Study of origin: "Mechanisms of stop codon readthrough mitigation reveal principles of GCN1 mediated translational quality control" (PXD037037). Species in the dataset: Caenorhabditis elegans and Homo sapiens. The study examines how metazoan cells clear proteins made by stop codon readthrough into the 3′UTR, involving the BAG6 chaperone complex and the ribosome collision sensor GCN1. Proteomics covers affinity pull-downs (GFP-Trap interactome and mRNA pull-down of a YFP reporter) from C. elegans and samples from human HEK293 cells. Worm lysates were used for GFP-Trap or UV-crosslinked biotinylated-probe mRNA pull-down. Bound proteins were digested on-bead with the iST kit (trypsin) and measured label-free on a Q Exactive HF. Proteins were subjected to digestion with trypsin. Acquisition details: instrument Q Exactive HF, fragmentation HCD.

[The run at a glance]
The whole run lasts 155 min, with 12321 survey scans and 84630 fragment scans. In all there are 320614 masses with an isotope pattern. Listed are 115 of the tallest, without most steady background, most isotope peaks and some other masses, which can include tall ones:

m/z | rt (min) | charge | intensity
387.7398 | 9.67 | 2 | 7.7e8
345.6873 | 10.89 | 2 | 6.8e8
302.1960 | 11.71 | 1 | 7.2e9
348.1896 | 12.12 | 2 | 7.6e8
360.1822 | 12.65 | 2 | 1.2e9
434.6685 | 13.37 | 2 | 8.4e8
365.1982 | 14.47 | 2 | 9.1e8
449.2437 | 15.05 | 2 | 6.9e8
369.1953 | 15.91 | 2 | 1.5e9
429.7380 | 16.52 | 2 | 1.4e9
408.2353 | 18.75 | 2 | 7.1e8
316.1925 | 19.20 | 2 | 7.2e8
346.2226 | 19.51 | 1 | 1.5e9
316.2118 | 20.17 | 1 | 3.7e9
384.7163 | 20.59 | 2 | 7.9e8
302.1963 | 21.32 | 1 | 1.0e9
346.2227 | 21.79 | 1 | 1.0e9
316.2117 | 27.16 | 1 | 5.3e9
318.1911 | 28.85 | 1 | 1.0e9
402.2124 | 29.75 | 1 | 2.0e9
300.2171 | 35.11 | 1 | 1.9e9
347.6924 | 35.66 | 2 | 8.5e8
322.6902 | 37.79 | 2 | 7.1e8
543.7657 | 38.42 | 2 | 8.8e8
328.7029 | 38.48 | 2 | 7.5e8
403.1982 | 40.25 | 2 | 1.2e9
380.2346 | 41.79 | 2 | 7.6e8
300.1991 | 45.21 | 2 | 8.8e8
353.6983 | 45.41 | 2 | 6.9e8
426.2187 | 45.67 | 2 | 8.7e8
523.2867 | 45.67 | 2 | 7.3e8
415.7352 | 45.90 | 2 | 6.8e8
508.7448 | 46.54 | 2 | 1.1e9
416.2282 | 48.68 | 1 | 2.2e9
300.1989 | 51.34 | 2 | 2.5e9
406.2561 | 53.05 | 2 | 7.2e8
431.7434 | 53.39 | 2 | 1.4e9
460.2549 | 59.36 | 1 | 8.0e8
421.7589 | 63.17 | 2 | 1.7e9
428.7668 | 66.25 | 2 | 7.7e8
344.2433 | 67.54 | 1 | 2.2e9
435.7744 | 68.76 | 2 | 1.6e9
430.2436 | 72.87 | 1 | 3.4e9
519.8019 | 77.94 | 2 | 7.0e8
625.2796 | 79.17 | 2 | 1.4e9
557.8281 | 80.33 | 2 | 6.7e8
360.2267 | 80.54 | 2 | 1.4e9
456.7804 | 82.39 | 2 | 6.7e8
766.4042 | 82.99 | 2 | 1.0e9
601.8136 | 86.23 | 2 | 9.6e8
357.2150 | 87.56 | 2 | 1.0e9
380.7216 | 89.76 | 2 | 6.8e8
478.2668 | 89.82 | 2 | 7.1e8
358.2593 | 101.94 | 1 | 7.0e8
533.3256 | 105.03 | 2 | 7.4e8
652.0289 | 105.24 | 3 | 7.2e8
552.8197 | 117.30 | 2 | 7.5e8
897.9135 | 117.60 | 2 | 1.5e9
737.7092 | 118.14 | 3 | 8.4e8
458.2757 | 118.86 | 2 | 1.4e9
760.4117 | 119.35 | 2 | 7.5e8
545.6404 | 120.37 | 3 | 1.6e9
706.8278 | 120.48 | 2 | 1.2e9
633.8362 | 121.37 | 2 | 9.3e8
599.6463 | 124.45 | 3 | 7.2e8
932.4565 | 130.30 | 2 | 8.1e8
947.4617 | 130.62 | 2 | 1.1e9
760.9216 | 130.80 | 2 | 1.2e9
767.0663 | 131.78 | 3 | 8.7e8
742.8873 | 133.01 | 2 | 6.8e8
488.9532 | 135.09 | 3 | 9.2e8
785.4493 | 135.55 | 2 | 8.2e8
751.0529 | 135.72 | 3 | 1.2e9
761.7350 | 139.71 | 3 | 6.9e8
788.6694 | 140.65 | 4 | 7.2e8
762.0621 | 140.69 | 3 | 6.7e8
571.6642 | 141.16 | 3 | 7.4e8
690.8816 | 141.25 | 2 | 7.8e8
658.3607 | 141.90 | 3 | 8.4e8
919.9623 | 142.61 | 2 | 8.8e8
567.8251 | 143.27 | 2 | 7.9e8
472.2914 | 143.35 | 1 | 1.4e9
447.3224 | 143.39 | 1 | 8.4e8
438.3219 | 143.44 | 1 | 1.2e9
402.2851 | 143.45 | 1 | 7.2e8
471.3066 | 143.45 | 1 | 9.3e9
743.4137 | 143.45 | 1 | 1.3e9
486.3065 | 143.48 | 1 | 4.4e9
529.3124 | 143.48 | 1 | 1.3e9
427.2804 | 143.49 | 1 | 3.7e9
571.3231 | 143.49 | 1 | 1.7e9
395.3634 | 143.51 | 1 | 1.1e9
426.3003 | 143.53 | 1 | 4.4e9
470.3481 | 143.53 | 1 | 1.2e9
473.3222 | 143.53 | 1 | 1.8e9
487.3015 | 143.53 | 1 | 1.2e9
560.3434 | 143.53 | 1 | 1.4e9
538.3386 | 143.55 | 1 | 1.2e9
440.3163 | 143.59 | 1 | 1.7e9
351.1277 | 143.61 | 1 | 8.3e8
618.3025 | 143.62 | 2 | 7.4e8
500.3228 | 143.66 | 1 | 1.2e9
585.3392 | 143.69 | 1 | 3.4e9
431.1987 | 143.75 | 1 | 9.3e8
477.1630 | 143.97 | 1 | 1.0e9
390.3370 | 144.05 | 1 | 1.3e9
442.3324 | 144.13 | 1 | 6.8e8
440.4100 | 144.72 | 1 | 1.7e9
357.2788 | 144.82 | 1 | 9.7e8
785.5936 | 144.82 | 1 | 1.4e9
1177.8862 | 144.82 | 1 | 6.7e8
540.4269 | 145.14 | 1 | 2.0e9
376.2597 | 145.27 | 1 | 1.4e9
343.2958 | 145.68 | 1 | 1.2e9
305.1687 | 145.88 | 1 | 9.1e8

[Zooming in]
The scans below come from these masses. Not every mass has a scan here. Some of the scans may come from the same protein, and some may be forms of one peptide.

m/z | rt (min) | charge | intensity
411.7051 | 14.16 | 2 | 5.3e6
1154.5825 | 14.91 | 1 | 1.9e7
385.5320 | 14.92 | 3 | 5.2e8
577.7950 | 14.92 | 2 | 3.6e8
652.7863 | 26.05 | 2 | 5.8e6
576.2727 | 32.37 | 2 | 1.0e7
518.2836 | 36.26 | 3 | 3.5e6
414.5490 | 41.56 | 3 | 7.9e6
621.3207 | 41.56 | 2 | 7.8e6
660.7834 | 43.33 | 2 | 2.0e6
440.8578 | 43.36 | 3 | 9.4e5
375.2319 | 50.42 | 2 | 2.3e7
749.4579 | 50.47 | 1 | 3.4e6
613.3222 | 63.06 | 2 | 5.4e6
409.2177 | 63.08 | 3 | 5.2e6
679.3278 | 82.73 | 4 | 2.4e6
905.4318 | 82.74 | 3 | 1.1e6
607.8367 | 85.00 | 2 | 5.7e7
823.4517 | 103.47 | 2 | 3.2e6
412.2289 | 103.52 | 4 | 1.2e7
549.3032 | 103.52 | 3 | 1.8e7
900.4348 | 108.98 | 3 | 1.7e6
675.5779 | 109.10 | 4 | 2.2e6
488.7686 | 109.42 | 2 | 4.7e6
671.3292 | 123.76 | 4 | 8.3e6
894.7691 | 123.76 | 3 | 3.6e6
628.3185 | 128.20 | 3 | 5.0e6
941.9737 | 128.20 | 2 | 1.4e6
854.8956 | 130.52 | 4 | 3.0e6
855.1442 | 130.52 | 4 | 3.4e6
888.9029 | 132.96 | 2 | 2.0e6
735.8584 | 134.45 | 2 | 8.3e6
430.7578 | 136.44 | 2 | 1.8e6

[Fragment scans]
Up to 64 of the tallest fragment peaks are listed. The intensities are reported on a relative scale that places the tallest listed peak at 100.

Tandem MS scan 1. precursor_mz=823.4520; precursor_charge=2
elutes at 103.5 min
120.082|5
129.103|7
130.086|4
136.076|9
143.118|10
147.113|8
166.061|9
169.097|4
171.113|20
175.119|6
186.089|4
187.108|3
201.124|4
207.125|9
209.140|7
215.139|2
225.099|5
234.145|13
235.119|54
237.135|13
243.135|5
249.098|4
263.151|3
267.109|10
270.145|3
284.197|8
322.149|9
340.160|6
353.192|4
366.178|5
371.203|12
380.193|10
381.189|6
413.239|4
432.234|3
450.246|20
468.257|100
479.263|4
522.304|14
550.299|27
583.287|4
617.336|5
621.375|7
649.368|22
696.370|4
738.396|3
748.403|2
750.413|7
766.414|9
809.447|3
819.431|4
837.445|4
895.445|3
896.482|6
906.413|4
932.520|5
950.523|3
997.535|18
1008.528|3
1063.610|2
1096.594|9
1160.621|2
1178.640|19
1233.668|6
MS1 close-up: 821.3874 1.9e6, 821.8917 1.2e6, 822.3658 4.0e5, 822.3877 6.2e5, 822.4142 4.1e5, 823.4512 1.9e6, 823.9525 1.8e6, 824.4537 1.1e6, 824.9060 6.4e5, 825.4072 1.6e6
Fragment matches:
| m/z | ion |
|---|---|
| 129.103 | y1-H2O |
| 130.086 | y1-NH3 |
| 143.118 | a2 |
| 147.113 | y1 |
| 171.113 | b2 |
| 201.124 | internal VT |
| 207.125 | internal PH-CO |
| 209.140 | internal HV-CO |
| 215.139 | internal LE-CO |
| 225.099 | internal HS |
| 234.145 | y2 |
| 235.119 | internal PH |
| 237.135 | internal HV |
| 243.135 | internal LE |
| 249.098 | internal EH-H2O |
| 267.109 | internal EH |
| 284.197 | b3 |
| 322.149 | internal PHS |
| 353.192 | y3-H2O |
| 366.178 | internal EHV |
| 371.203 | y3 |
| 380.193 | internal LEH |
| 413.239 | b4 |
| 450.246 | y4-H2O |
| 468.257 | y4 |
| 479.263 | internal VLEH |
| 522.304 | a5 |
| 550.299 | b5 |
| 583.287 | y5 |
| 617.336 | y11++ |
| 621.375 | a6 |
| 649.368 | b6 |
| 696.370 | y6 |
| 738.396 | y13++ |
| 750.413 | b7 |
| 809.447 | y7 |
| 819.431 | b8-H2O |
| 837.445 | b8 |
| 896.482 | y8 |
| 932.520 | b9-H2O |
| 950.523 | b9 |
| 997.535 | y9 |
| 1063.610 | b10 |
| 1096.594 | y10 |
| 1160.621 | b11-H2O |
| 1178.640 | b11 |
| 1233.668 | y11 |
Top candidate: AVLEHVTSLLDPHSK [99%]

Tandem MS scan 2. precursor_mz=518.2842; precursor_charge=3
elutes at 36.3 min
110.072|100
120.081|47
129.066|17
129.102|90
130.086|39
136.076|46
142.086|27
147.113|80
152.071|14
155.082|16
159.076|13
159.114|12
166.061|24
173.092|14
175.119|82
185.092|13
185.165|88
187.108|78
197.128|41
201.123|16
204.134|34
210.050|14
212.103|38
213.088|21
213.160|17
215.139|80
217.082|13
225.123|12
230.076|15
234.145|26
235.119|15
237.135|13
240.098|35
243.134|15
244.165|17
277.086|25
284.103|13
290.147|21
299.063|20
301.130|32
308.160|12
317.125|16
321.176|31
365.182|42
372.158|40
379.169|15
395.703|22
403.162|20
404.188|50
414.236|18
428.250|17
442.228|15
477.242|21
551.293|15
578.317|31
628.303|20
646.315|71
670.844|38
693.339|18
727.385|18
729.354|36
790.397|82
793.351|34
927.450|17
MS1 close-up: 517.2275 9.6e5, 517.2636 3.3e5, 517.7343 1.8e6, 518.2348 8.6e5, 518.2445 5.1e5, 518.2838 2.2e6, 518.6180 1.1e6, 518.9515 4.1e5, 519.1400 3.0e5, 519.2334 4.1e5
Fragment matches:
| m/z | ion |
|---|---|
| 110.072 | Imm-H |
| 129.102 | y1-H2O |
| 130.086 | y1-NH3 |
| 147.113 | y1 |
| 185.165 | a2 |
| 213.160 | b2 |
| 234.145 | y2 |
| 321.176 | y3 |
| 395.703 | y8++ |
| 414.236 | internal K[Carboxymethyl]QV |
| 428.250 | internal LK[Carboxymethyl]Q |
| 551.293 | internal K[Carboxymethyl]QVH |
| 578.317 | y6 |
| 670.844 | y12++ |
| 693.339 | y7 |
| 727.385 | y13++ |
| 790.397 | y8 |
| 927.450 | y9 |
Top candidate: VLK[Carboxymethyl]QVHPDTGVSSK [70%]; else anything else [30%]

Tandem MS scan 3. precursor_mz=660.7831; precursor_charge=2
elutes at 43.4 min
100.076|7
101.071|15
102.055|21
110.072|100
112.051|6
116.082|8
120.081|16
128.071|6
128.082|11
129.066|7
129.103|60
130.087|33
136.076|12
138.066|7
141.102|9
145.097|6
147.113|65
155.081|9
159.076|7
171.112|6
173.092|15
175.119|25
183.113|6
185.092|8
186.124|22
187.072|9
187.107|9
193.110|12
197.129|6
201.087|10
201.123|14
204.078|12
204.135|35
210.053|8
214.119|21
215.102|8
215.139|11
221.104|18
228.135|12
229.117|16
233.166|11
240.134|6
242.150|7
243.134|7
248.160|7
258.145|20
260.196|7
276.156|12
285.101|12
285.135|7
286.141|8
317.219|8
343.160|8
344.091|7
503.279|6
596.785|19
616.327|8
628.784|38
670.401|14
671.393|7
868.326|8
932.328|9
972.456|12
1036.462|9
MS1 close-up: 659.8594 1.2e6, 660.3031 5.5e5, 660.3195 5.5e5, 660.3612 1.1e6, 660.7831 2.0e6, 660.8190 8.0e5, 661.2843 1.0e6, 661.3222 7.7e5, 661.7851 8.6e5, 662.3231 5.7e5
Fragment matches:
| m/z | ion |
|---|---|
| 102.055 | Imm-E |
| 110.072 | Imm-H |
| 129.103 | y1-H2O |
| 130.087 | y1-NH3 |
| 147.113 | y1 |
| 221.104 | b2-CH4SO |
| 258.145 | y2-H2O |
| 276.156 | y2 |
| 285.101 | b2 |
| 503.279 | y4 |
| 628.784 | p-CH4SO++ |
| 868.326 | b8-CH4SO |
| 932.328 | b8 |
| 1036.462 | y9 |
Top candidate: HM[Oxidation]GEM[Oxidation]EANLEK [99%]

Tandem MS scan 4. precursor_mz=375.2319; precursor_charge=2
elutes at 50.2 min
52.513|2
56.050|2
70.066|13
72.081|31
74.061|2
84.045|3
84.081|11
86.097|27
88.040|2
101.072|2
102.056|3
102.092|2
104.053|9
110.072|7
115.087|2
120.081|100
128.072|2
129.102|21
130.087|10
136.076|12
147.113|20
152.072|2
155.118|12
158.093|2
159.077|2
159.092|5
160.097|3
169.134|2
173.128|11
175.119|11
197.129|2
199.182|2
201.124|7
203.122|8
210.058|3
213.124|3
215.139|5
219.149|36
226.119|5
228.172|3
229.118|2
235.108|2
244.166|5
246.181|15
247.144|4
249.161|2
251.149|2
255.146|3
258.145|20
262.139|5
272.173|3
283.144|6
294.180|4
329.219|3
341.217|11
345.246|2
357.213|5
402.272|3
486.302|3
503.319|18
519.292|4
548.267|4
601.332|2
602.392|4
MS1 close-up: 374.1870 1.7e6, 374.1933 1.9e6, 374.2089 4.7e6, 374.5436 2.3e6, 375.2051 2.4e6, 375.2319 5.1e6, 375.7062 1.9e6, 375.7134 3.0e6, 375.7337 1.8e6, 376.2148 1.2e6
Fragment matches:
| m/z | ion |
|---|---|
| 72.081 | Imm-V |
| 74.061 | Imm-T |
| 84.081 | Imm-K-NH3 |
| 120.081 | Imm-F |
| 129.102 | y1-H2O |
| 130.087 | y1-NH3 |
| 147.113 | y1 |
| 159.077 | internal TG |
| 173.128 | internal VT-CO |
| 201.124 | internal VT |
| 219.149 | a2 |
| 228.172 | y2-H2O |
| 246.181 | y2 |
| 247.144 | b2 |
| 258.145 | internal VTG |
| 345.246 | y3 |
| 357.213 | internal VTGV |
| 402.272 | y4 |
| 503.319 | y5 |
| 602.392 | y6 |
Top candidate: FVTGVVK [99%]

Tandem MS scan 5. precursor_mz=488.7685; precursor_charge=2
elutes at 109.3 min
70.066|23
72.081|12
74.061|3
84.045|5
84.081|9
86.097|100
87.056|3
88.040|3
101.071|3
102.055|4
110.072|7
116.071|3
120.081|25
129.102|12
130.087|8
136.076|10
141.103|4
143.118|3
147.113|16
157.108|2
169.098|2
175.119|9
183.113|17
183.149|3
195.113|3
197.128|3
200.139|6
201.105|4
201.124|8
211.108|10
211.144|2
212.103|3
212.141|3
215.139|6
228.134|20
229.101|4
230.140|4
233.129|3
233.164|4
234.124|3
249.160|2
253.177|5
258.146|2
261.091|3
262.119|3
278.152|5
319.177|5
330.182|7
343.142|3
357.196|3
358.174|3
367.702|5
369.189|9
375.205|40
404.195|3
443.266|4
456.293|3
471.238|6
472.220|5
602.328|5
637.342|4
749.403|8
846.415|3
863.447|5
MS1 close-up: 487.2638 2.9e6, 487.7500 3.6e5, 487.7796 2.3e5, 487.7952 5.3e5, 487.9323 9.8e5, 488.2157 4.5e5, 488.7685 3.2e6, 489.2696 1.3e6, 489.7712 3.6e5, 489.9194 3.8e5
Fragment matches:
| m/z | ion |
|---|---|
| 70.066 | Imm-P |
| 84.081 | Imm-K-NH3 |
| 86.097 | Imm-L/I |
| 87.056 | Imm-N |
| 120.081 | Imm-F |
| 129.102 | y1-H2O |
| 130.087 | y1-NH3 |
| 147.113 | y1 |
| 200.139 | a2 |
| 201.105 | internal PM-CO |
| 211.108 | b2-NH3 |
| 212.103 | internal NP |
| 228.134 | b2 |
| 229.101 | internal PM |
| 234.124 | internal NF-CO |
| 262.119 | internal NF |
| 278.152 | y2 |
| 343.142 | internal NPM |
| 357.196 | b3-H2O |
| 358.174 | b3-NH3 |
| 375.205 | b3 |
| 471.238 | y4-H2O |
| 472.220 | y4-NH3 |
| 602.328 | b5 |
| 749.403 | y6 |
| 846.415 | y7-NH3 |
| 863.447 | y7 |
Top candidate: LNFLNPMK [99%]

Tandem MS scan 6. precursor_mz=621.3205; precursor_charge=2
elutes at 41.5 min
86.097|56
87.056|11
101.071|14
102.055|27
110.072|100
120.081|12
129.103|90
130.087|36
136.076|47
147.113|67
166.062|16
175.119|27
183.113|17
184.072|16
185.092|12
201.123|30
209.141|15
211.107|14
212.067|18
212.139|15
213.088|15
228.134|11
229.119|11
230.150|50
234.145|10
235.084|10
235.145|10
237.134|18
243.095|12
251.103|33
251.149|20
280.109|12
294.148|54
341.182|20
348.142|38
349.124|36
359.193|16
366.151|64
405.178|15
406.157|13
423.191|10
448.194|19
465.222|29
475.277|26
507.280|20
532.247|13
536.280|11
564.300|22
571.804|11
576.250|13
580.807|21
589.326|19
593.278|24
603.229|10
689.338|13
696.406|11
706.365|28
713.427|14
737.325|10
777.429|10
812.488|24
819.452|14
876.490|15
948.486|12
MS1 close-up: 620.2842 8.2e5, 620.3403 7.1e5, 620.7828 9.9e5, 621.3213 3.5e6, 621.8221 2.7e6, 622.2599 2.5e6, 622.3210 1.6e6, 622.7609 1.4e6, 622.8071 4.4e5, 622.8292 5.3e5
Fragment matches:
| m/z | ion |
|---|---|
| 86.097 | Imm-L/I |
| 87.056 | a1 |
| 101.071 | Imm-Q |
| 102.055 | Imm-E |
| 110.072 | Imm-H |
| 129.103 | y1-H2O |
| 130.087 | y1-NH3 |
| 147.113 | y1 |
| 209.141 | internal HV-CO |
| 212.067 | b2-NH3 |
| 228.134 | internal VQ |
| 230.150 | y2-CH4SO |
| 237.134 | internal HV |
| 294.148 | y2 |
| 348.142 | b3-H2O |
| 349.124 | b3-NH3 |
| 359.193 | y3-CH4SO |
| 366.151 | b3 |
| 405.178 | y3-H2O |
| 423.191 | y3 |
| 448.194 | b4-NH3 |
| 465.222 | b4 |
| 475.277 | y8-CH4SO++ |
| 507.280 | y8++ |
| 536.280 | y4 |
| 564.300 | y9++ |
| 576.250 | b5-NH3 |
| 589.326 | p-CH4SO++ |
| 593.278 | b5 |
| 689.338 | b6-NH3 |
| 706.365 | b6 |
| 777.429 | y6 |
| 812.488 | y7-CH4SO |
| 819.452 | b7 |
| 876.490 | y7 |
| 948.486 | b8 |
Top candidate: NNHVQLLEM[Oxidation]K [99%]

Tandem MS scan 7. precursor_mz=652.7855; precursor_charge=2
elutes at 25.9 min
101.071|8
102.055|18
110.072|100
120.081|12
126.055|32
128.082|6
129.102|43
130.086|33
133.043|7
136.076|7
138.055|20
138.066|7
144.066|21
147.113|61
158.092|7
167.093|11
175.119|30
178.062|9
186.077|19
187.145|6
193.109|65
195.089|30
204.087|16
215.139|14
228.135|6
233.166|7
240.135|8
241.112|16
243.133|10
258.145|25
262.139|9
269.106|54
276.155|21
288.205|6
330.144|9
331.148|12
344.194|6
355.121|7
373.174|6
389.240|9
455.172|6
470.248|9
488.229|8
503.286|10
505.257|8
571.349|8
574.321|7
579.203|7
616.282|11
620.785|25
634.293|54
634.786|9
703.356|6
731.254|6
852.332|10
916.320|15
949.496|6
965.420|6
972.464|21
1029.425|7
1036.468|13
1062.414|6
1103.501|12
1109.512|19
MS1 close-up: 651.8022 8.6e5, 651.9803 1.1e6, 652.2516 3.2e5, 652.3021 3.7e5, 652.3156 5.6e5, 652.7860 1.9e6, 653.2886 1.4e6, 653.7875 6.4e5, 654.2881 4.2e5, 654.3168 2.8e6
Compared with scan 3, this peptide measures about 16.00 Da lighter. Shared peaks include that scan's y1, y2, y4 and y9. Shifted by that mass: scan 3's b2 to 269.106, b8 to 916.320.
Fragment matches:
| m/z | ion |
|---|---|
| 102.055 | Imm-E |
| 110.072 | Imm-H |
| 129.102 | y1-H2O |
| 130.086 | y1-NH3 |
| 147.113 | y1 |
| 241.112 | a2 |
| 258.145 | y2-H2O |
| 269.106 | b2 |
| 276.155 | y2 |
| 389.240 | y3 |
| 455.172 | b4 |
| 503.286 | y4 |
| 574.321 | y5 |
| 620.785 | p-CH4SO++ |
| 703.356 | y6 |
| 731.254 | b6 |
| 852.332 | b8-CH4SO |
| 916.320 | b8 |
| 965.420 | b9-CH4SO |
| 972.464 | y9-CH4SO |
| 1029.425 | b9 |
| 1036.468 | y9 |
| 1103.501 | y10-CH4SO |
Top candidate: HMGEM[Oxidation]EANLEK [99%]

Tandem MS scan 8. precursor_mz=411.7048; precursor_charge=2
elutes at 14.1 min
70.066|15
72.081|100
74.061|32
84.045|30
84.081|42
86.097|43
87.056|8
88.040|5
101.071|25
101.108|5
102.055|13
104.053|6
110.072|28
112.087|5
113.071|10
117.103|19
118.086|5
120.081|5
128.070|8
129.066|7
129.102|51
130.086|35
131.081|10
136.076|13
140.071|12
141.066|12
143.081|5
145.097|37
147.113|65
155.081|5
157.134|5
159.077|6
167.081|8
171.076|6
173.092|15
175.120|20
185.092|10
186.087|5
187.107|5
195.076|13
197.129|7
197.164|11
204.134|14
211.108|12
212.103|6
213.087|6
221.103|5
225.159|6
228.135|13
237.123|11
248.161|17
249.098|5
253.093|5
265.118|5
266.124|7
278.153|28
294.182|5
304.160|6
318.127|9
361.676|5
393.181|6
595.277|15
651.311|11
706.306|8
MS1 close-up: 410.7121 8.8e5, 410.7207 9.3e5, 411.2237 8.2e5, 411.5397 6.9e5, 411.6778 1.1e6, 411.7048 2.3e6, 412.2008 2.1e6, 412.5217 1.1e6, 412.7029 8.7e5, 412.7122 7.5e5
Fragment matches:
| m/z | ion |
|---|---|
| 72.081 | Imm-V |
| 74.061 | Imm-T |
| 84.045 | Imm-Q-NH3 |
| 84.081 | Imm-K-NH3 |
| 88.040 | Imm-D |
| 101.071 | Imm-Q |
| 101.108 | Imm-K |
| 104.053 | Imm-M |
| 129.102 | y1-H2O |
| 130.086 | y1-NH3 |
| 147.113 | y1 |
| 211.108 | b2-NH3 |
| 228.135 | b2 |
| 278.153 | y2 |
| 393.181 | y3 |
| 595.277 | y5 |
| 706.306 | y6-NH3 |
Top candidate: VQTTDMK [70%]; else anything else [30%]

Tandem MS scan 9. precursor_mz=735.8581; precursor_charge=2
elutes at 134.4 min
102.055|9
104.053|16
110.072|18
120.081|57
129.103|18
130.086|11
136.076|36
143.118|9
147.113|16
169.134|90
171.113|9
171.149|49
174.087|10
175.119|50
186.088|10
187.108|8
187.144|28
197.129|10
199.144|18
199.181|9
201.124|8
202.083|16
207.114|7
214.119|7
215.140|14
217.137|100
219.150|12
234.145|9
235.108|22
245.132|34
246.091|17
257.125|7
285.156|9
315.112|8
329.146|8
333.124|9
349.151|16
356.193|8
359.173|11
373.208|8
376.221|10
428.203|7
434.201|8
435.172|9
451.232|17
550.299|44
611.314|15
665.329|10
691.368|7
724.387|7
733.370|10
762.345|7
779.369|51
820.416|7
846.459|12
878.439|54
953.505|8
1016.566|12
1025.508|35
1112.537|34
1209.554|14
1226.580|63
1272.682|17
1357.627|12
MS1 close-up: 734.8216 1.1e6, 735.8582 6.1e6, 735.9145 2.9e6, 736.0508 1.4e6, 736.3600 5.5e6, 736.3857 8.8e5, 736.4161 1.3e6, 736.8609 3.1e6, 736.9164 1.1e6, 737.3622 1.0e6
Fragment matches:
| m/z | ion |
|---|---|
| 102.055 | Imm-E |
| 104.053 | Imm-M |
| 120.081 | Imm-F |
| 174.087 | internal NS-CO |
| 175.119 | y1 |
| 202.083 | internal NS |
| 207.114 | internal SF-CO |
| 214.119 | internal VN |
| 217.137 | a2 |
| 235.108 | internal SF |
| 245.132 | b2 |
| 246.091 | internal MN |
| 315.112 | internal MNS-H2O |
| 329.146 | internal VND |
| 333.124 | internal MNS |
| 349.151 | internal NSF |
| 359.173 | b3 |
| 434.201 | y3-NH3 |
| 451.232 | y3 |
| 550.299 | y4 |
| 665.329 | y5 |
| 762.345 | y6-NH3 |
| 779.369 | y6 |
| 878.439 | y7 |
| 1025.508 | y8 |
| 1112.537 | y9 |
| 1209.554 | y10-NH3 |
| 1226.580 | y10 |
| 1357.627 | y11 |
Top candidate: IMNSFVNDVFER [99%]

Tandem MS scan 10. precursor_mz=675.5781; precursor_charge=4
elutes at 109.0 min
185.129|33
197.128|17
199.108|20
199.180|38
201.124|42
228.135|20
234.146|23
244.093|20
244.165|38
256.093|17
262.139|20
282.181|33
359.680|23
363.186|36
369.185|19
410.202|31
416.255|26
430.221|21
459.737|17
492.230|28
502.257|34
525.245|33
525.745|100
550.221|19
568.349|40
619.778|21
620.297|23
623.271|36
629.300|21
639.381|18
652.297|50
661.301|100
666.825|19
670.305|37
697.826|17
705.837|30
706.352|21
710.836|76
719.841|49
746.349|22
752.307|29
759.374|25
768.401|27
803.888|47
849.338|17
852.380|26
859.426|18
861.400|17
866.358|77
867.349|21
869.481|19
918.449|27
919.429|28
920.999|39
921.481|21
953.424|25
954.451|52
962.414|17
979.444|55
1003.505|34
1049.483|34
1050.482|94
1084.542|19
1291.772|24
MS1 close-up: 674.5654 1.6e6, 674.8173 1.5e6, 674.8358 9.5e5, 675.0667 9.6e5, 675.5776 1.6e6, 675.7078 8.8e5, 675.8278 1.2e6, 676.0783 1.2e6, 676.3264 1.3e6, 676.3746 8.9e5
Fragment matches:
| m/z | ion |
|---|---|
| 262.139 | y2 |
| 282.181 | internal PAI |
| 363.186 | y3 |
| 492.230 | y4 |
| 619.778 | b12++ |
| 623.271 | y5 |
| 661.301 | b13-H2O++ |
| 670.305 | b13++ |
| 710.836 | b14-H2O++ |
| 719.841 | b14++ |
| 752.307 | y6 |
| 803.888 | b16++ |
| 849.338 | y7-NH3 |
| 866.358 | y7 |
| 962.414 | y8-NH3 |
| 979.444 | y8 |
Top candidate: NSLHM[Oxidation]GTIHSGSTVPAILNEMETDK via the M+1 peak [80%]; else NSLH[Oxidation]MGTIHSGSTVPAILNEMETDK via the M+1 peak [5%]; else anything else [15%]

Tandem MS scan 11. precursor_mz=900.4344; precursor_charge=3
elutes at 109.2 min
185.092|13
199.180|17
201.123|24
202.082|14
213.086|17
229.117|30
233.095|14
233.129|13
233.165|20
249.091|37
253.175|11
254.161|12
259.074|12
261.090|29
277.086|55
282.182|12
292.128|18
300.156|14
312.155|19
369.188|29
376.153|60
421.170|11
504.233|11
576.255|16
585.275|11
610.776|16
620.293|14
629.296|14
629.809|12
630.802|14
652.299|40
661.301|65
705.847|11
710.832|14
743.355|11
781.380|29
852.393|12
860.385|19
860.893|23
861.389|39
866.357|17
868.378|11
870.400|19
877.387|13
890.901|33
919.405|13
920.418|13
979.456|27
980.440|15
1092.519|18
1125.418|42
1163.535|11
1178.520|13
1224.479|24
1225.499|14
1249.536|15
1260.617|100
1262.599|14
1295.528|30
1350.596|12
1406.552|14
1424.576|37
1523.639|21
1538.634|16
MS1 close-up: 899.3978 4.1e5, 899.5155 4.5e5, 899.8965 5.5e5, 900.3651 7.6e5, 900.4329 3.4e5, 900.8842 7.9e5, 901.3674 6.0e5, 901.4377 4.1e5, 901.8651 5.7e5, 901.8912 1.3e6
Fragment matches:
| m/z | ion |
|---|---|
| 202.082 | b2 |
| 282.182 | internal PAI |
| 504.233 | b9++ |
| 610.776 | b12-H2O++ |
| 630.802 | y11++ |
| 661.301 | b13-H2O++ |
| 710.832 | b14-H2O++ |
| 852.393 | b8-H2O |
| 866.357 | y7 |
| 870.400 | b8 |
| 979.456 | y8 |
| 1092.519 | y9 |
| 1260.617 | y11 |
Top candidate: NSLHM[Oxidation]GTIHSGSTVPAILNEMETDK via the M+1 peak [60%]; else anything else [40%]

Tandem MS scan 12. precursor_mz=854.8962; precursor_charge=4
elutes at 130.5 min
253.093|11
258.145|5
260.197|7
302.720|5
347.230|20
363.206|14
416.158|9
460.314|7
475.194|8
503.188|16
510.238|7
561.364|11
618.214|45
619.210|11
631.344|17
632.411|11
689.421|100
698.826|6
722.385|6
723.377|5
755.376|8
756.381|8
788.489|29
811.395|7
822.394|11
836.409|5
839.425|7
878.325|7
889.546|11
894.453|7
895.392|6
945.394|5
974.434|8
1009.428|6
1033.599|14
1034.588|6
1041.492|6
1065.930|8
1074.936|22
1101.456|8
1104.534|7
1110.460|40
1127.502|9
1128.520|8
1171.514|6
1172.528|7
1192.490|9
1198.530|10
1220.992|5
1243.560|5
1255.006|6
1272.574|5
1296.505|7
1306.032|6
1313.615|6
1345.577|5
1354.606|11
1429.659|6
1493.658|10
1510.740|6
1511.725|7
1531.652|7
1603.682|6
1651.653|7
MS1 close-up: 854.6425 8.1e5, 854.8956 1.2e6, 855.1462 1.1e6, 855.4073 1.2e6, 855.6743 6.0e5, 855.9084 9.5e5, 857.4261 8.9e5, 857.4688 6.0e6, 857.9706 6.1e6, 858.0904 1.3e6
Fragment matches:
| m/z | ion |
|---|---|
| 253.093 | internal HD |
| 258.145 | internal TVG |
| 260.197 | y2 |
| 347.230 | y3 |
| 416.158 | internal DYH |
| 460.314 | y4 |
| 475.194 | a4 |
| 503.188 | b4 |
| 561.364 | y5 |
| 618.214 | b5 |
| 689.421 | y7 |
| 755.376 | y16-NH3++ |
| 788.489 | y8 |
| 878.325 | b7 |
| 889.546 | y9 |
| 945.394 | b16++ |
| 1033.599 | y11 |
| 1065.930 | b19-H2O++ |
| 1074.936 | b19++ |
| 1101.456 | b20-H2O++ |
| 1110.460 | b20++ |
| 1255.006 | b23-H2O++ |
| 1651.653 | b14 |
Top candidate: SDYHDPYTSDDELLHTGSDAYGSTVGATISLK via the M+1 peak [90%]

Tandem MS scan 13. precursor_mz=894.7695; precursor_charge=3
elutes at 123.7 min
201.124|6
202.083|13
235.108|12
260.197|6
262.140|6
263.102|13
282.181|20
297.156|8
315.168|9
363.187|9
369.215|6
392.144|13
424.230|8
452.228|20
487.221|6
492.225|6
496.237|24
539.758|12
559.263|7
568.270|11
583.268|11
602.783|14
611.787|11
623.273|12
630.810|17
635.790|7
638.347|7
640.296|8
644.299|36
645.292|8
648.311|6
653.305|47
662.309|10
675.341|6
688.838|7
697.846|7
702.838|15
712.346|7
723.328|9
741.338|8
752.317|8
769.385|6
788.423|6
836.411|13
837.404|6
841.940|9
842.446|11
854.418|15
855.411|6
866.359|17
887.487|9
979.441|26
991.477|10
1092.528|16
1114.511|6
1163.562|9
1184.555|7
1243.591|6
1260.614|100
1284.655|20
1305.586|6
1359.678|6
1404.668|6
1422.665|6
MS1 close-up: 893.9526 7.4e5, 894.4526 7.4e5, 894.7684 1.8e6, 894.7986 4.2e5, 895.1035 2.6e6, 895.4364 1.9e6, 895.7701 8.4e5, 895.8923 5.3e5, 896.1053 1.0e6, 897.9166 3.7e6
Fragment matches:
| m/z | ion |
|---|---|
| 201.124 | internal SL |
| 202.083 | b2 |
| 262.140 | y2 |
| 282.181 | internal PAI |
| 297.156 | b3-H2O |
| 315.168 | b3 |
| 363.187 | y3 |
| 369.215 | internal TVPA |
| 424.230 | a4 |
| 452.228 | b4 |
| 492.225 | y4 |
| 496.237 | b9++ |
| 539.758 | b10++ |
| 559.263 | b11-H2O++ |
| 568.270 | b11++ |
| 583.268 | b5 |
| 602.783 | b12-H2O++ |
| 611.787 | b12++ |
| 623.273 | y5 |
| 630.810 | y11++ |
| 638.347 | internal PAILNE |
| 640.296 | b6 |
| 653.305 | b13-H2O++ |
| 662.309 | b13++ |
| 702.838 | b14-H2O++ |
| 723.328 | b7-H2O |
| 741.338 | b7 |
| 752.317 | y6 |
| 836.411 | b8-H2O |
| 837.404 | b8-NH3 |
| 854.418 | b8 |
| 866.359 | y7 |
| 979.441 | y8 |
| 991.477 | b9 |
| 1092.528 | y9 |
| 1163.562 | y10 |
| 1184.555 | y22++ |
| 1243.591 | y11-NH3 |
| 1260.614 | y11 |
| 1305.586 | b13-H2O |
| 1359.678 | y12 |
| 1404.668 | b14-H2O |
| 1422.665 | b14 |
Top candidate: NSLHMGTIHSGSTVPAILNEMETDK [99%]

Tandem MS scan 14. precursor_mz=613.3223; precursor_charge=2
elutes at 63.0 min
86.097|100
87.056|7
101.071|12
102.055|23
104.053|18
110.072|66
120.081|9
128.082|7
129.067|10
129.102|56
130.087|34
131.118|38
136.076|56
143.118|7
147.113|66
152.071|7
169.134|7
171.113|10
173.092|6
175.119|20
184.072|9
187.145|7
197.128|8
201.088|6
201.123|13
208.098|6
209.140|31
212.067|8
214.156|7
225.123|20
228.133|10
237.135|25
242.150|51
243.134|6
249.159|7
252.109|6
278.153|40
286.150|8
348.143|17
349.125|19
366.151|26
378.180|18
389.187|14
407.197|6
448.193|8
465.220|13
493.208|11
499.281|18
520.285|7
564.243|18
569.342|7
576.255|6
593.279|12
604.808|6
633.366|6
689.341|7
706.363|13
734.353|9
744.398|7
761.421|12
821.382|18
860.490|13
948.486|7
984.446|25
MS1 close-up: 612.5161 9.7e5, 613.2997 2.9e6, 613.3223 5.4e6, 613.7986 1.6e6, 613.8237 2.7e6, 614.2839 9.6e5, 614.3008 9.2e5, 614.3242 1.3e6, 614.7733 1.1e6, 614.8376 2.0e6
Relative to scan 6, the neutral mass is about 16.00 Da lighter. Recurring here: scan 6's b3, b4, b5, b6, b8 and y1. Moved by the same mass: that scan's y2 to 278.153, y3 to 407.197, y4 to 520.285, y6 to 761.421, y7 to 860.490.
Fragment matches:
| m/z | ion |
|---|---|
| 86.097 | Imm-L/I |
| 87.056 | a1 |
| 101.071 | Imm-Q |
| 102.055 | Imm-E |
| 104.053 | Imm-M |
| 110.072 | Imm-H |
| 129.102 | y1-H2O |
| 130.087 | y1-NH3 |
| 147.113 | y1 |
| 209.140 | internal HV-CO |
| 212.067 | b2-NH3 |
| 214.156 | internal QL-CO |
| 225.123 | internal LE-H2O |
| 228.133 | internal VQ |
| 237.135 | internal HV |
| 242.150 | internal QL |
| 243.134 | internal LE |
| 252.109 | internal NH |
| 278.153 | y2 |
| 348.143 | b3-H2O |
| 349.125 | b3-NH3 |
| 366.151 | b3 |
| 389.187 | y3-H2O |
| 407.197 | y3 |
| 448.193 | b4-NH3 |
| 465.220 | b4 |
| 499.281 | y8++ |
| 520.285 | y4 |
| 576.255 | b5-NH3 |
| 593.279 | b5 |
| 604.808 | p-NH3++ |
| 633.366 | y5 |
| 689.341 | b6-NH3 |
| 706.363 | b6 |
| 744.398 | y6-NH3 |
| 761.421 | y6 |
| 860.490 | y7 |
| 948.486 | b8 |
Top candidate: NNHVQLLEMK [99%]

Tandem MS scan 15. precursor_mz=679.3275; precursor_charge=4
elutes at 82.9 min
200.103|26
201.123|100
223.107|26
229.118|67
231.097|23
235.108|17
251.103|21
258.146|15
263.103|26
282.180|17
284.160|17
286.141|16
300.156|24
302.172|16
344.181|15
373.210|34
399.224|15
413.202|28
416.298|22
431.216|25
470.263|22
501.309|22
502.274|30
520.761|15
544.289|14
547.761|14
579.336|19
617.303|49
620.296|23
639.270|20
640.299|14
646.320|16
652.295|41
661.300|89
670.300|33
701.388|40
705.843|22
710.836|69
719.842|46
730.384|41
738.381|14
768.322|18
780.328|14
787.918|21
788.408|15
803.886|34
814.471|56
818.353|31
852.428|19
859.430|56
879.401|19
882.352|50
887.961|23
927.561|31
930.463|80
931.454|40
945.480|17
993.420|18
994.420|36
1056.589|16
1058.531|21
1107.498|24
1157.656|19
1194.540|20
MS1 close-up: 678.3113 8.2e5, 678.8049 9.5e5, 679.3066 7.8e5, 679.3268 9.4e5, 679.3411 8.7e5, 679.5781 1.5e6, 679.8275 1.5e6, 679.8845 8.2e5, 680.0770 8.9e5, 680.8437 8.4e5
Fragment matches:
| m/z | ion |
|---|---|
| 470.263 | internal ILNE |
| 547.761 | b10++ |
| 639.270 | y5 |
| 661.300 | b13-H2O++ |
| 670.300 | b13++ |
| 710.836 | b14-H2O++ |
| 719.842 | b14++ |
| 768.322 | y6 |
| 803.886 | b16++ |
| 818.353 | y7-CH4SO |
| 882.352 | y7 |
| 1058.531 | y20++ |
Top candidate: NSLHM[Oxidation]GTIHSGSTVPAILNEM[Oxidation]ETDK [90%]

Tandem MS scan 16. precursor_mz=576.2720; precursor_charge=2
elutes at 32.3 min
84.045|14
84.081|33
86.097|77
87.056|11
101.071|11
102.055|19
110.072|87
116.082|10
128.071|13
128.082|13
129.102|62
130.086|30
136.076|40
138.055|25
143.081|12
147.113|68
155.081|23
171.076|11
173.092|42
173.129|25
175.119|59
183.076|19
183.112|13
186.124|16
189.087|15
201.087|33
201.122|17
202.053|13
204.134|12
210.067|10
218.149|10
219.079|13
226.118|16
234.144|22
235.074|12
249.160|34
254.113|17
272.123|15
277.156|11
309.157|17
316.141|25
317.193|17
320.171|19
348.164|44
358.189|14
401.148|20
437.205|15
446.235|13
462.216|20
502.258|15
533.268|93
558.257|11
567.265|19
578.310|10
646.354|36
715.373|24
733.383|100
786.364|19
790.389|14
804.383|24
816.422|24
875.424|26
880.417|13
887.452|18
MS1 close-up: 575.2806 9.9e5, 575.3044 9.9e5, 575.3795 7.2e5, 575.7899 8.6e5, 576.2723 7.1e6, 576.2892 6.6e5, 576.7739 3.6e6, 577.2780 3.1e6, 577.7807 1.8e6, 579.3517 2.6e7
Fragment matches:
| m/z | ion |
|---|---|
| 84.045 | Imm-E-H2O |
| 86.097 | Imm-L/I |
| 102.055 | a1 |
| 173.092 | a2 |
| 175.119 | y1 |
| 183.076 | b2-H2O |
| 201.087 | b2 |
| 254.113 | b3-H2O |
| 272.123 | b3 |
| 317.193 | y3 |
| 358.189 | y7-H2O++ |
| 401.148 | b4-H2O |
| 446.235 | y4 |
| 533.268 | y5 |
| 567.265 | p-H2O++ |
| 646.354 | y6 |
| 715.373 | y7-H2O |
| 733.383 | y7 |
| 816.422 | y8-CH4SO |
| 880.417 | y8 |
| 887.452 | y9-CH4SO |
Top candidate: EAAM[Oxidation]SISEAAR [99%]

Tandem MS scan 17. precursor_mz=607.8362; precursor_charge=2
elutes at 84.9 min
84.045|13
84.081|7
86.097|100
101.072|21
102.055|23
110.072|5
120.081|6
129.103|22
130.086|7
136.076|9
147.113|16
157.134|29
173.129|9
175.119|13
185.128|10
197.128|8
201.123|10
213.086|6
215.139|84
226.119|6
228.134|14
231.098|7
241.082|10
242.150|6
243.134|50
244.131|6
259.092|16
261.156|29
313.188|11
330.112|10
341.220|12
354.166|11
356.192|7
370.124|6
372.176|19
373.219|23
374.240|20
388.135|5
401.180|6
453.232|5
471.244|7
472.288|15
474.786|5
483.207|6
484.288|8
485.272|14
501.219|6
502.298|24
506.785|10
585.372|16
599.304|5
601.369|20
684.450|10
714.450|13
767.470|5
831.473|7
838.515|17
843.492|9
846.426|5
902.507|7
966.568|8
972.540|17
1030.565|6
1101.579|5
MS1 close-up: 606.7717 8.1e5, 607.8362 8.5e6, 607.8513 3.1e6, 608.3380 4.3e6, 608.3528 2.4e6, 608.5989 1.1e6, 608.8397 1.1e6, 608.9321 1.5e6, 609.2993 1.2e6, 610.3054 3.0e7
Fragment matches:
| m/z | ion |
|---|---|
| 84.045 | Imm-E-H2O |
| 84.081 | Imm-K-NH3 |
| 86.097 | Imm-L/I |
| 101.072 | Imm-Q |
| 102.055 | Imm-E |
| 129.103 | y1-H2O |
| 130.086 | y1-NH3 |
| 147.113 | y1 |
| 215.139 | a2 |
| 228.134 | internal VQ |
| 231.098 | internal EE-CO |
| 241.082 | internal EE-H2O |
| 242.150 | internal QI |
| 243.134 | b2 |
| 244.131 | y2-NH3 |
| 259.092 | internal EE |
| 261.156 | y2 |
| 341.220 | internal LVQ |
| 354.166 | b3-H2O |
| 356.192 | internal QIN |
| 370.124 | internal EEE-H2O |
| 372.176 | b3 |
| 374.240 | y3 |
| 388.135 | internal EEE |
| 471.244 | internal EELV |
| 483.207 | b4-H2O |
| 484.288 | y4-H2O |
| 485.272 | y4-NH3 |
| 501.219 | b4 |
| 502.298 | y4 |
| 601.369 | y5 |
| 714.450 | y6 |
| 843.492 | y7 |
| 972.540 | y8 |
| 1101.579 | y9 |
Top candidate: LEEELVQINK [99%]

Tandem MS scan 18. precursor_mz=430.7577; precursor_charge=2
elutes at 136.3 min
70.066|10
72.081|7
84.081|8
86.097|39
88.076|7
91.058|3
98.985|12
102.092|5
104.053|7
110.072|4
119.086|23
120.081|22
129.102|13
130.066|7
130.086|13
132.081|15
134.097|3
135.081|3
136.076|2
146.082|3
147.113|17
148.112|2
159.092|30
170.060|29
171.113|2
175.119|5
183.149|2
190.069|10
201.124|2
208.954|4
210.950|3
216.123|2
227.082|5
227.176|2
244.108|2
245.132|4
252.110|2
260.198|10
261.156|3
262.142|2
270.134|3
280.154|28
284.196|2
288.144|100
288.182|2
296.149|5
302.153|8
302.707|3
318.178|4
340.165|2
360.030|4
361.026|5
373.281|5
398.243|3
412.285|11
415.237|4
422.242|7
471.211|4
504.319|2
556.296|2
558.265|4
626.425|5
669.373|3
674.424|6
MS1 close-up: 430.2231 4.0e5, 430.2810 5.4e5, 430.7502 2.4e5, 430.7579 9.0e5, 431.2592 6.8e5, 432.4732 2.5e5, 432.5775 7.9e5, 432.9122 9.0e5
Fragment matches:
| m/z | ion |
|---|---|
| 84.081 | Imm-K-NH3 |
| 86.097 | Imm-L/I |
| 104.053 | Imm-M |
| 129.102 | y1-H2O |
| 130.086 | y1-NH3 |
| 147.113 | y1 |
| 159.092 | Imm-W |
| 244.108 | b2 |
| 260.198 | y2 |
| 302.153 | internal GIM |
| 373.281 | y3 |
| 415.237 | internal GIML |
| 422.242 | p-NH3++ |
| 504.319 | y4 |
| 674.424 | y6 |
Top candidate: WGIMLLK [95%]

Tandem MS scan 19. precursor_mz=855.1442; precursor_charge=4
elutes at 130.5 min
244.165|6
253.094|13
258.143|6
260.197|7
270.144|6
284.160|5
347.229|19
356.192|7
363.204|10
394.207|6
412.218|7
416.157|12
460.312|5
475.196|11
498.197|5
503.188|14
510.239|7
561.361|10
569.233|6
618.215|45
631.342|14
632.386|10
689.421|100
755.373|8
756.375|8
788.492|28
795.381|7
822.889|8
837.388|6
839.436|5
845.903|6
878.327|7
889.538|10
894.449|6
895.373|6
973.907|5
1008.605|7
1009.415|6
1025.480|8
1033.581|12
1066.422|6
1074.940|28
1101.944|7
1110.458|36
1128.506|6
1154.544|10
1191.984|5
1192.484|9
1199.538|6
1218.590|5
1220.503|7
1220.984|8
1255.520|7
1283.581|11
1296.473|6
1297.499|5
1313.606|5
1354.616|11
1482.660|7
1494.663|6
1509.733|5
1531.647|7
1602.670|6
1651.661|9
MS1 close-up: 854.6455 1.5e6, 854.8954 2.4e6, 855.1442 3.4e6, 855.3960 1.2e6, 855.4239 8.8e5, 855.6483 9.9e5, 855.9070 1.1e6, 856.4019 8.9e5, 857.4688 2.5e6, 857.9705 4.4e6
Fragment matches:
| m/z | ion |
|---|---|
| 253.094 | internal HD |
| 258.143 | internal TVG |
| 260.197 | y2 |
| 347.229 | y3 |
| 416.157 | internal DYH |
| 460.312 | y4 |
| 475.196 | a4 |
| 503.188 | b4 |
| 561.361 | y5 |
| 618.215 | b5 |
| 632.386 | y6 |
| 689.421 | y7 |
| 755.373 | y16-NH3++ |
| 788.492 | y8 |
| 878.327 | b7 |
| 889.538 | y9 |
| 973.907 | b17++ |
| 1033.581 | y11 |
| 1066.422 | b9 |
| 1074.940 | b19++ |
| 1110.458 | b20++ |
| 1191.984 | b21++ |
| 1192.484 | b21++ iso1 |
| 1220.503 | b22++ |
| 1296.473 | b11 |
| 1509.733 | y16-NH3 |
| 1651.661 | b14 |
Top candidate: SDYHDPYTSDDELLHTGSDAYGSTVGATISLK via the M+2 peak [99%]

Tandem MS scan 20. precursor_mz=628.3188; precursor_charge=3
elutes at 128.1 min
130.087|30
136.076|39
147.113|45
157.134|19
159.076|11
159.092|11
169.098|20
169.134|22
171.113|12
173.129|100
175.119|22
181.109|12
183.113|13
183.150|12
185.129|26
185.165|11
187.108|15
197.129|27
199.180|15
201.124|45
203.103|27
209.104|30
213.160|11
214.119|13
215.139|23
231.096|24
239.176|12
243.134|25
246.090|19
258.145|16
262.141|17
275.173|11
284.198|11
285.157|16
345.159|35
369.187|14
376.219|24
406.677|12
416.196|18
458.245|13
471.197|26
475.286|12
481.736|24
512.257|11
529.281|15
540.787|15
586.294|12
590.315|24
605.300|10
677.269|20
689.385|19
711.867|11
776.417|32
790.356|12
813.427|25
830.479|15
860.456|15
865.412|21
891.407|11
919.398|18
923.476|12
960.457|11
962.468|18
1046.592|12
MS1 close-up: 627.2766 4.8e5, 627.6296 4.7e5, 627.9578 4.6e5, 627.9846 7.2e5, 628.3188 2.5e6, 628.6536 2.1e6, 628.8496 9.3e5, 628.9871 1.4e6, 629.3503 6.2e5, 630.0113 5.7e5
Fragment matches:
| m/z | ion |
|---|---|
| 130.087 | y1-NH3 |
| 147.113 | y1 |
| 173.129 | a2 |
| 183.113 | b2-H2O |
| 201.124 | b2 |
| 258.145 | y2-NH3 |
| 275.173 | y2 |
| 376.219 | y3 |
| 475.286 | y4 |
| 586.294 | b5 |
| 590.315 | y5 |
| 689.385 | y6 |
| 776.417 | y7 |
| 813.427 | b7 |
| 923.476 | y8 |
| 960.457 | b8 |
Top candidate: SIFHTLNM[Oxidation]FSVDVTQK [99%]

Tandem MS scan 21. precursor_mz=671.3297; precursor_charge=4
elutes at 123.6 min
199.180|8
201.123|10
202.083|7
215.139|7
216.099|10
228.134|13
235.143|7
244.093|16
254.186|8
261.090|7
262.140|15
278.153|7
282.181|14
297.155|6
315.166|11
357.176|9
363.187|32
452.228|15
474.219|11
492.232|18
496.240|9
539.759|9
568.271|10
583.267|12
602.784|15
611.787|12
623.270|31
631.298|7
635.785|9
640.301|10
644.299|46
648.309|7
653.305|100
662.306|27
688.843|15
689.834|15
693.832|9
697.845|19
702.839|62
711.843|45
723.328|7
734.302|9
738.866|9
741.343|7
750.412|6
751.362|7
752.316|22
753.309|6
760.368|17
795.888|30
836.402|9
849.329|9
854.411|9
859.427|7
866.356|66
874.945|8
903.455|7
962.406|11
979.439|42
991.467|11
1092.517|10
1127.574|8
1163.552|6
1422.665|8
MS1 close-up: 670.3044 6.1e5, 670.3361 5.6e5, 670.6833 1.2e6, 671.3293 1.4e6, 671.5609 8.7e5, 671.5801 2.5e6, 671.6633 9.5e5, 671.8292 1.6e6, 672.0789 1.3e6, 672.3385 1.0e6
Same neutral mass as scan 13, at another charge and at about the same time. Shared peaks include scan 13's y3, y4, y5, y6, y7, y8, y9 and y10.
Fragment matches:
| m/z | ion |
|---|---|
| 201.123 | internal SL |
| 202.083 | b2 |
| 215.139 | internal TI |
| 216.099 | internal NE-CO |
| 228.134 | internal LN |
| 244.093 | internal NE |
| 261.090 | internal EM |
| 262.140 | y2 |
| 282.181 | internal PAI |
| 297.155 | b3-H2O |
| 315.166 | b3 |
| 357.176 | internal LNE |
| 363.187 | y3 |
| 452.228 | b4 |
| 474.219 | y4-H2O |
| 492.232 | y4 |
| 496.240 | b9++ |
| 539.759 | b10++ |
| 568.271 | b11++ |
| 583.267 | b5 |
| 602.784 | b12-H2O++ |
| 611.787 | b12++ |
| 623.270 | y5 |
| 653.305 | b13-H2O++ |
| 662.306 | b13++ |
| 702.839 | b14-H2O++ |
| 711.843 | b14++ |
| 723.328 | b7-H2O |
| 734.302 | y6-H2O |
| 741.343 | b7 |
| 751.362 | b15-H2O++ |
| 752.316 | y6 |
| 760.368 | b15++ |
| 795.888 | b16++ |
| 836.402 | b8-H2O |
| 849.329 | y7-NH3 |
| 854.411 | b8 |
| 866.356 | y7 |
| 962.406 | y8-NH3 |
| 979.439 | y8 |
| 991.467 | b9 |
| 1092.517 | y9 |
| 1163.552 | y10 |
| 1422.665 | b14 |
Top candidate: NSLHMGTIHSGSTVPAILNEMETDK [99%]

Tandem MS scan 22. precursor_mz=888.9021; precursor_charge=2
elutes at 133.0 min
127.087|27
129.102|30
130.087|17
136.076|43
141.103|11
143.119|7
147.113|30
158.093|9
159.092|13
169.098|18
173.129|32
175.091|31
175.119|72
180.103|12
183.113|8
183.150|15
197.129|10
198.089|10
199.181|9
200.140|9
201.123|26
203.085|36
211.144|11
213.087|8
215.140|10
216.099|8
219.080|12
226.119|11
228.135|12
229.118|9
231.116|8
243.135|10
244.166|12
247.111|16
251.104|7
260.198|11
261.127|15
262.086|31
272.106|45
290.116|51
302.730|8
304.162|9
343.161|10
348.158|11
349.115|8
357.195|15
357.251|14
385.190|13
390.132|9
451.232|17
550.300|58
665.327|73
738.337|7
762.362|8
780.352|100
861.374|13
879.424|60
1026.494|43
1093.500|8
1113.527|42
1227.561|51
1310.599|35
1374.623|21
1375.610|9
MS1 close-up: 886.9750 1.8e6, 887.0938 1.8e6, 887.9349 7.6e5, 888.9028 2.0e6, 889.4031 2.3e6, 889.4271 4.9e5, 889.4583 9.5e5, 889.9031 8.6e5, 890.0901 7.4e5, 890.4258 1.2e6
Relative to scan 9, this peptide measures about 306.09 Da heavier. The peaks in common include scan 9's y1, y3, y4 and y5.
Fragment matches:
| m/z | ion |
|---|---|
| 158.093 | y1-NH3 |
| 173.129 | internal SI-CO |
| 175.091 | a2 |
| 175.119 | y1 |
| 183.113 | internal SI-H2O |
| 201.123 | internal SI |
| 203.085 | b2 |
| 219.080 | internal MS |
| 261.127 | internal IM[Oxidation] |
| 262.086 | internal M[Oxidation]N |
| 272.106 | b3-H2O |
| 290.116 | b3 |
| 304.162 | y2 |
| 348.158 | internal SIM[Oxidation] |
| 385.190 | b4-H2O |
| 451.232 | y3 |
| 550.300 | y4 |
| 665.327 | y5 |
| 780.352 | y6 |
| 879.424 | y7 |
| 1026.494 | y8 |
| 1113.527 | y9 |
| 1227.561 | y10 |
| 1310.599 | y11-CH4SO |
Top candidate: AMSIM[Oxidation]NSFVN[Deamidated]DVFER [99%]

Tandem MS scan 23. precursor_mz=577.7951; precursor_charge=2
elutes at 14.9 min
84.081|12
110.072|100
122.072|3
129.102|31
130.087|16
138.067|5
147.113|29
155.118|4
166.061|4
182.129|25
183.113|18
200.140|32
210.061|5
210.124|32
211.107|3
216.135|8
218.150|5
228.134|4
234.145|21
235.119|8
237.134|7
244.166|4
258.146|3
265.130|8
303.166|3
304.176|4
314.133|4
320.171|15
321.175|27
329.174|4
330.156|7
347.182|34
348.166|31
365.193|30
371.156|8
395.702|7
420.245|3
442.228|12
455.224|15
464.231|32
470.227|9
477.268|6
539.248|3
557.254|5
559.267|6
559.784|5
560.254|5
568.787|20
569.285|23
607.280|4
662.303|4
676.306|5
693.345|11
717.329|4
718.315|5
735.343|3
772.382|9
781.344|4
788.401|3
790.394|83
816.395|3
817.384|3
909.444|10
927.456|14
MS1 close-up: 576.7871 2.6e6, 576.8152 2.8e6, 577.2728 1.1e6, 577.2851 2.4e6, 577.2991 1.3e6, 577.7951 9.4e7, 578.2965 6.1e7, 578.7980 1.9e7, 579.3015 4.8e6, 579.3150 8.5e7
Fragment matches:
| m/z | ion |
|---|---|
| 84.081 | Imm-K-NH3 |
| 110.072 | Imm-H |
| 129.102 | y1-H2O |
| 130.087 | y1-NH3 |
| 147.113 | y1 |
| 200.140 | a2 |
| 210.124 | b2-H2O |
| 211.107 | b2-NH3 |
| 216.135 | y2-H2O |
| 228.134 | b2 |
| 234.145 | y2 |
| 235.119 | internal HP |
| 237.134 | internal VH |
| 258.146 | internal TGV |
| 303.166 | y3-H2O |
| 314.133 | internal PDT |
| 321.175 | y3 |
| 347.182 | b3-H2O |
| 348.166 | b3-NH3 |
| 365.193 | b3 |
| 371.156 | internal PDTG |
| 395.702 | y8++ |
| 420.245 | y4 |
| 455.224 | y9-H2O++ |
| 464.231 | y9++ |
| 470.227 | internal PDTGV |
| 477.268 | y5 |
| 557.254 | internal PDTGVS |
| 559.267 | b5-H2O |
| 568.787 | p-H2O++ |
| 569.285 | p-NH3++ |
| 693.345 | y7 |
| 717.329 | b7-H2O |
| 718.315 | b7-NH3 |
| 735.343 | b7 |
| 772.382 | y8-H2O |
| 790.394 | y8 |
| 816.395 | b8-H2O |
| 817.384 | b8-NH3 |
| 909.444 | y9-H2O |
| 927.456 | y9 |
Top candidate: QVHPDTGVSSK [99%]

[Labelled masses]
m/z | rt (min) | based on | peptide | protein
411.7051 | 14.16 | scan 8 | VQTTDMK (uncertain) | vha-6, if the peptide is right
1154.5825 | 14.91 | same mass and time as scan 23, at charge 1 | QVHPDTGVSSK | his-41 (or a close relative)
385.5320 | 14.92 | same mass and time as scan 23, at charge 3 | QVHPDTGVSSK | his-41 (or a close relative)
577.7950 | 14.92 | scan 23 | QVHPDTGVSSK | his-41 (or a close relative)
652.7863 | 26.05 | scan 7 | HMGEM[Oxidation]EANLEK | vha-6
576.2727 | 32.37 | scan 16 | EAAM[Oxidation]SISEAAR | vha-6
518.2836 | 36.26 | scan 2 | VLK[Carboxymethyl]QVHPDTGVSSK (uncertain) | his-41 (or a close relative), if the peptide is right
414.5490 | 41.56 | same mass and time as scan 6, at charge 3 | NNHVQLLEM[Oxidation]K | vha-6
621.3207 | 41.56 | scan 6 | NNHVQLLEM[Oxidation]K | vha-6
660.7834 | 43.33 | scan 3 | HM[Oxidation]GEM[Oxidation]EANLEK | vha-6
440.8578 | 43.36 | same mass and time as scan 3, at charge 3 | HM[Oxidation]GEM[Oxidation]EANLEK | vha-6
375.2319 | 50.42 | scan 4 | FVTGVVK | vha-6
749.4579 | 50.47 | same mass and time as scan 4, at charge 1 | FVTGVVK | vha-6
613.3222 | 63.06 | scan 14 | NNHVQLLEMK | vha-6
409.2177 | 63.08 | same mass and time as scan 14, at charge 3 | NNHVQLLEMK | vha-6
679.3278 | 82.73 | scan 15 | NSLHM[Oxidation]GTIHSGSTVPAILNEM[Oxidation]ETDK | vha-6
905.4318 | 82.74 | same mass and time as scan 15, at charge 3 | NSLHM[Oxidation]GTIHSGSTVPAILNEM[Oxidation]ETDK | vha-6
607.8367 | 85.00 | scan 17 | LEEELVQINK | vha-6
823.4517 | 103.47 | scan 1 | AVLEHVTSLLDPHSK | vha-6
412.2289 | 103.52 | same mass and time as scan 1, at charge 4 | AVLEHVTSLLDPHSK | vha-6
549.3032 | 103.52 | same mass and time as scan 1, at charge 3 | AVLEHVTSLLDPHSK | vha-6
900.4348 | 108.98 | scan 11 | NSLHM[Oxidation]GTIHSGSTVPAILNEMETDK via the M+1 peak (uncertain) | vha-6, if the peptide is right
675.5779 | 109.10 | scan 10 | NSLHM[Oxidation]GTIHSGSTVPAILNEMETDK via the M+1 peak (site uncertain) | vha-6
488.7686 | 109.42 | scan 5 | LNFLNPMK | vha-6
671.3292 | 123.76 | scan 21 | NSLHMGTIHSGSTVPAILNEMETDK | vha-6
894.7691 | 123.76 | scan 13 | NSLHMGTIHSGSTVPAILNEMETDK | vha-6
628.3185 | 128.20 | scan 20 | SIFHTLNM[Oxidation]FSVDVTQK | vha-6
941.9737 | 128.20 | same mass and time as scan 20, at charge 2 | SIFHTLNM[Oxidation]FSVDVTQK | vha-6
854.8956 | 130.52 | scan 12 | SDYHDPYTSDDELLHTGSDAYGSTVGATISLK via the M+1 peak | Phosphatidylinositol 4-kinase type 2 (Q23083)
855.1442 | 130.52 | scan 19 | SDYHDPYTSDDELLHTGSDAYGSTVGATISLK via the M+2 peak | Phosphatidylinositol 4-kinase type 2 (Q23083)
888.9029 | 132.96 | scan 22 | AMSIM[Oxidation]NSFVN[Deamidated]DVFER | his-41 (or a close relative)
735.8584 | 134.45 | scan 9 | IMNSFVNDVFER | his-41 (or a close relative)
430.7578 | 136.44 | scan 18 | WGIMLLK | vha-6

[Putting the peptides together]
- Scans 1, 3, 4, 5, 6, 7, 10, 13, 14, 15, 16, 17, 18, 20 and 21: 10 peptides of V-type proton ATPase 116 kDa subunit a 3 (vha-6, G5EGP4). These scans cover residues 93-113, 120-144, 146-156, 182-188, 304-310, 313-328, 346-370 and 545-552 of its 865 residues. Scans 8 and 11 may belong here too.
- Scans 9, 22 and 23: 3 peptides of Probable histone H2B 3 (his-41, Q27484). These scans cover residues 45-70 of its 123 residues. Each could also come from a close relative. Scan 2 may belong here too.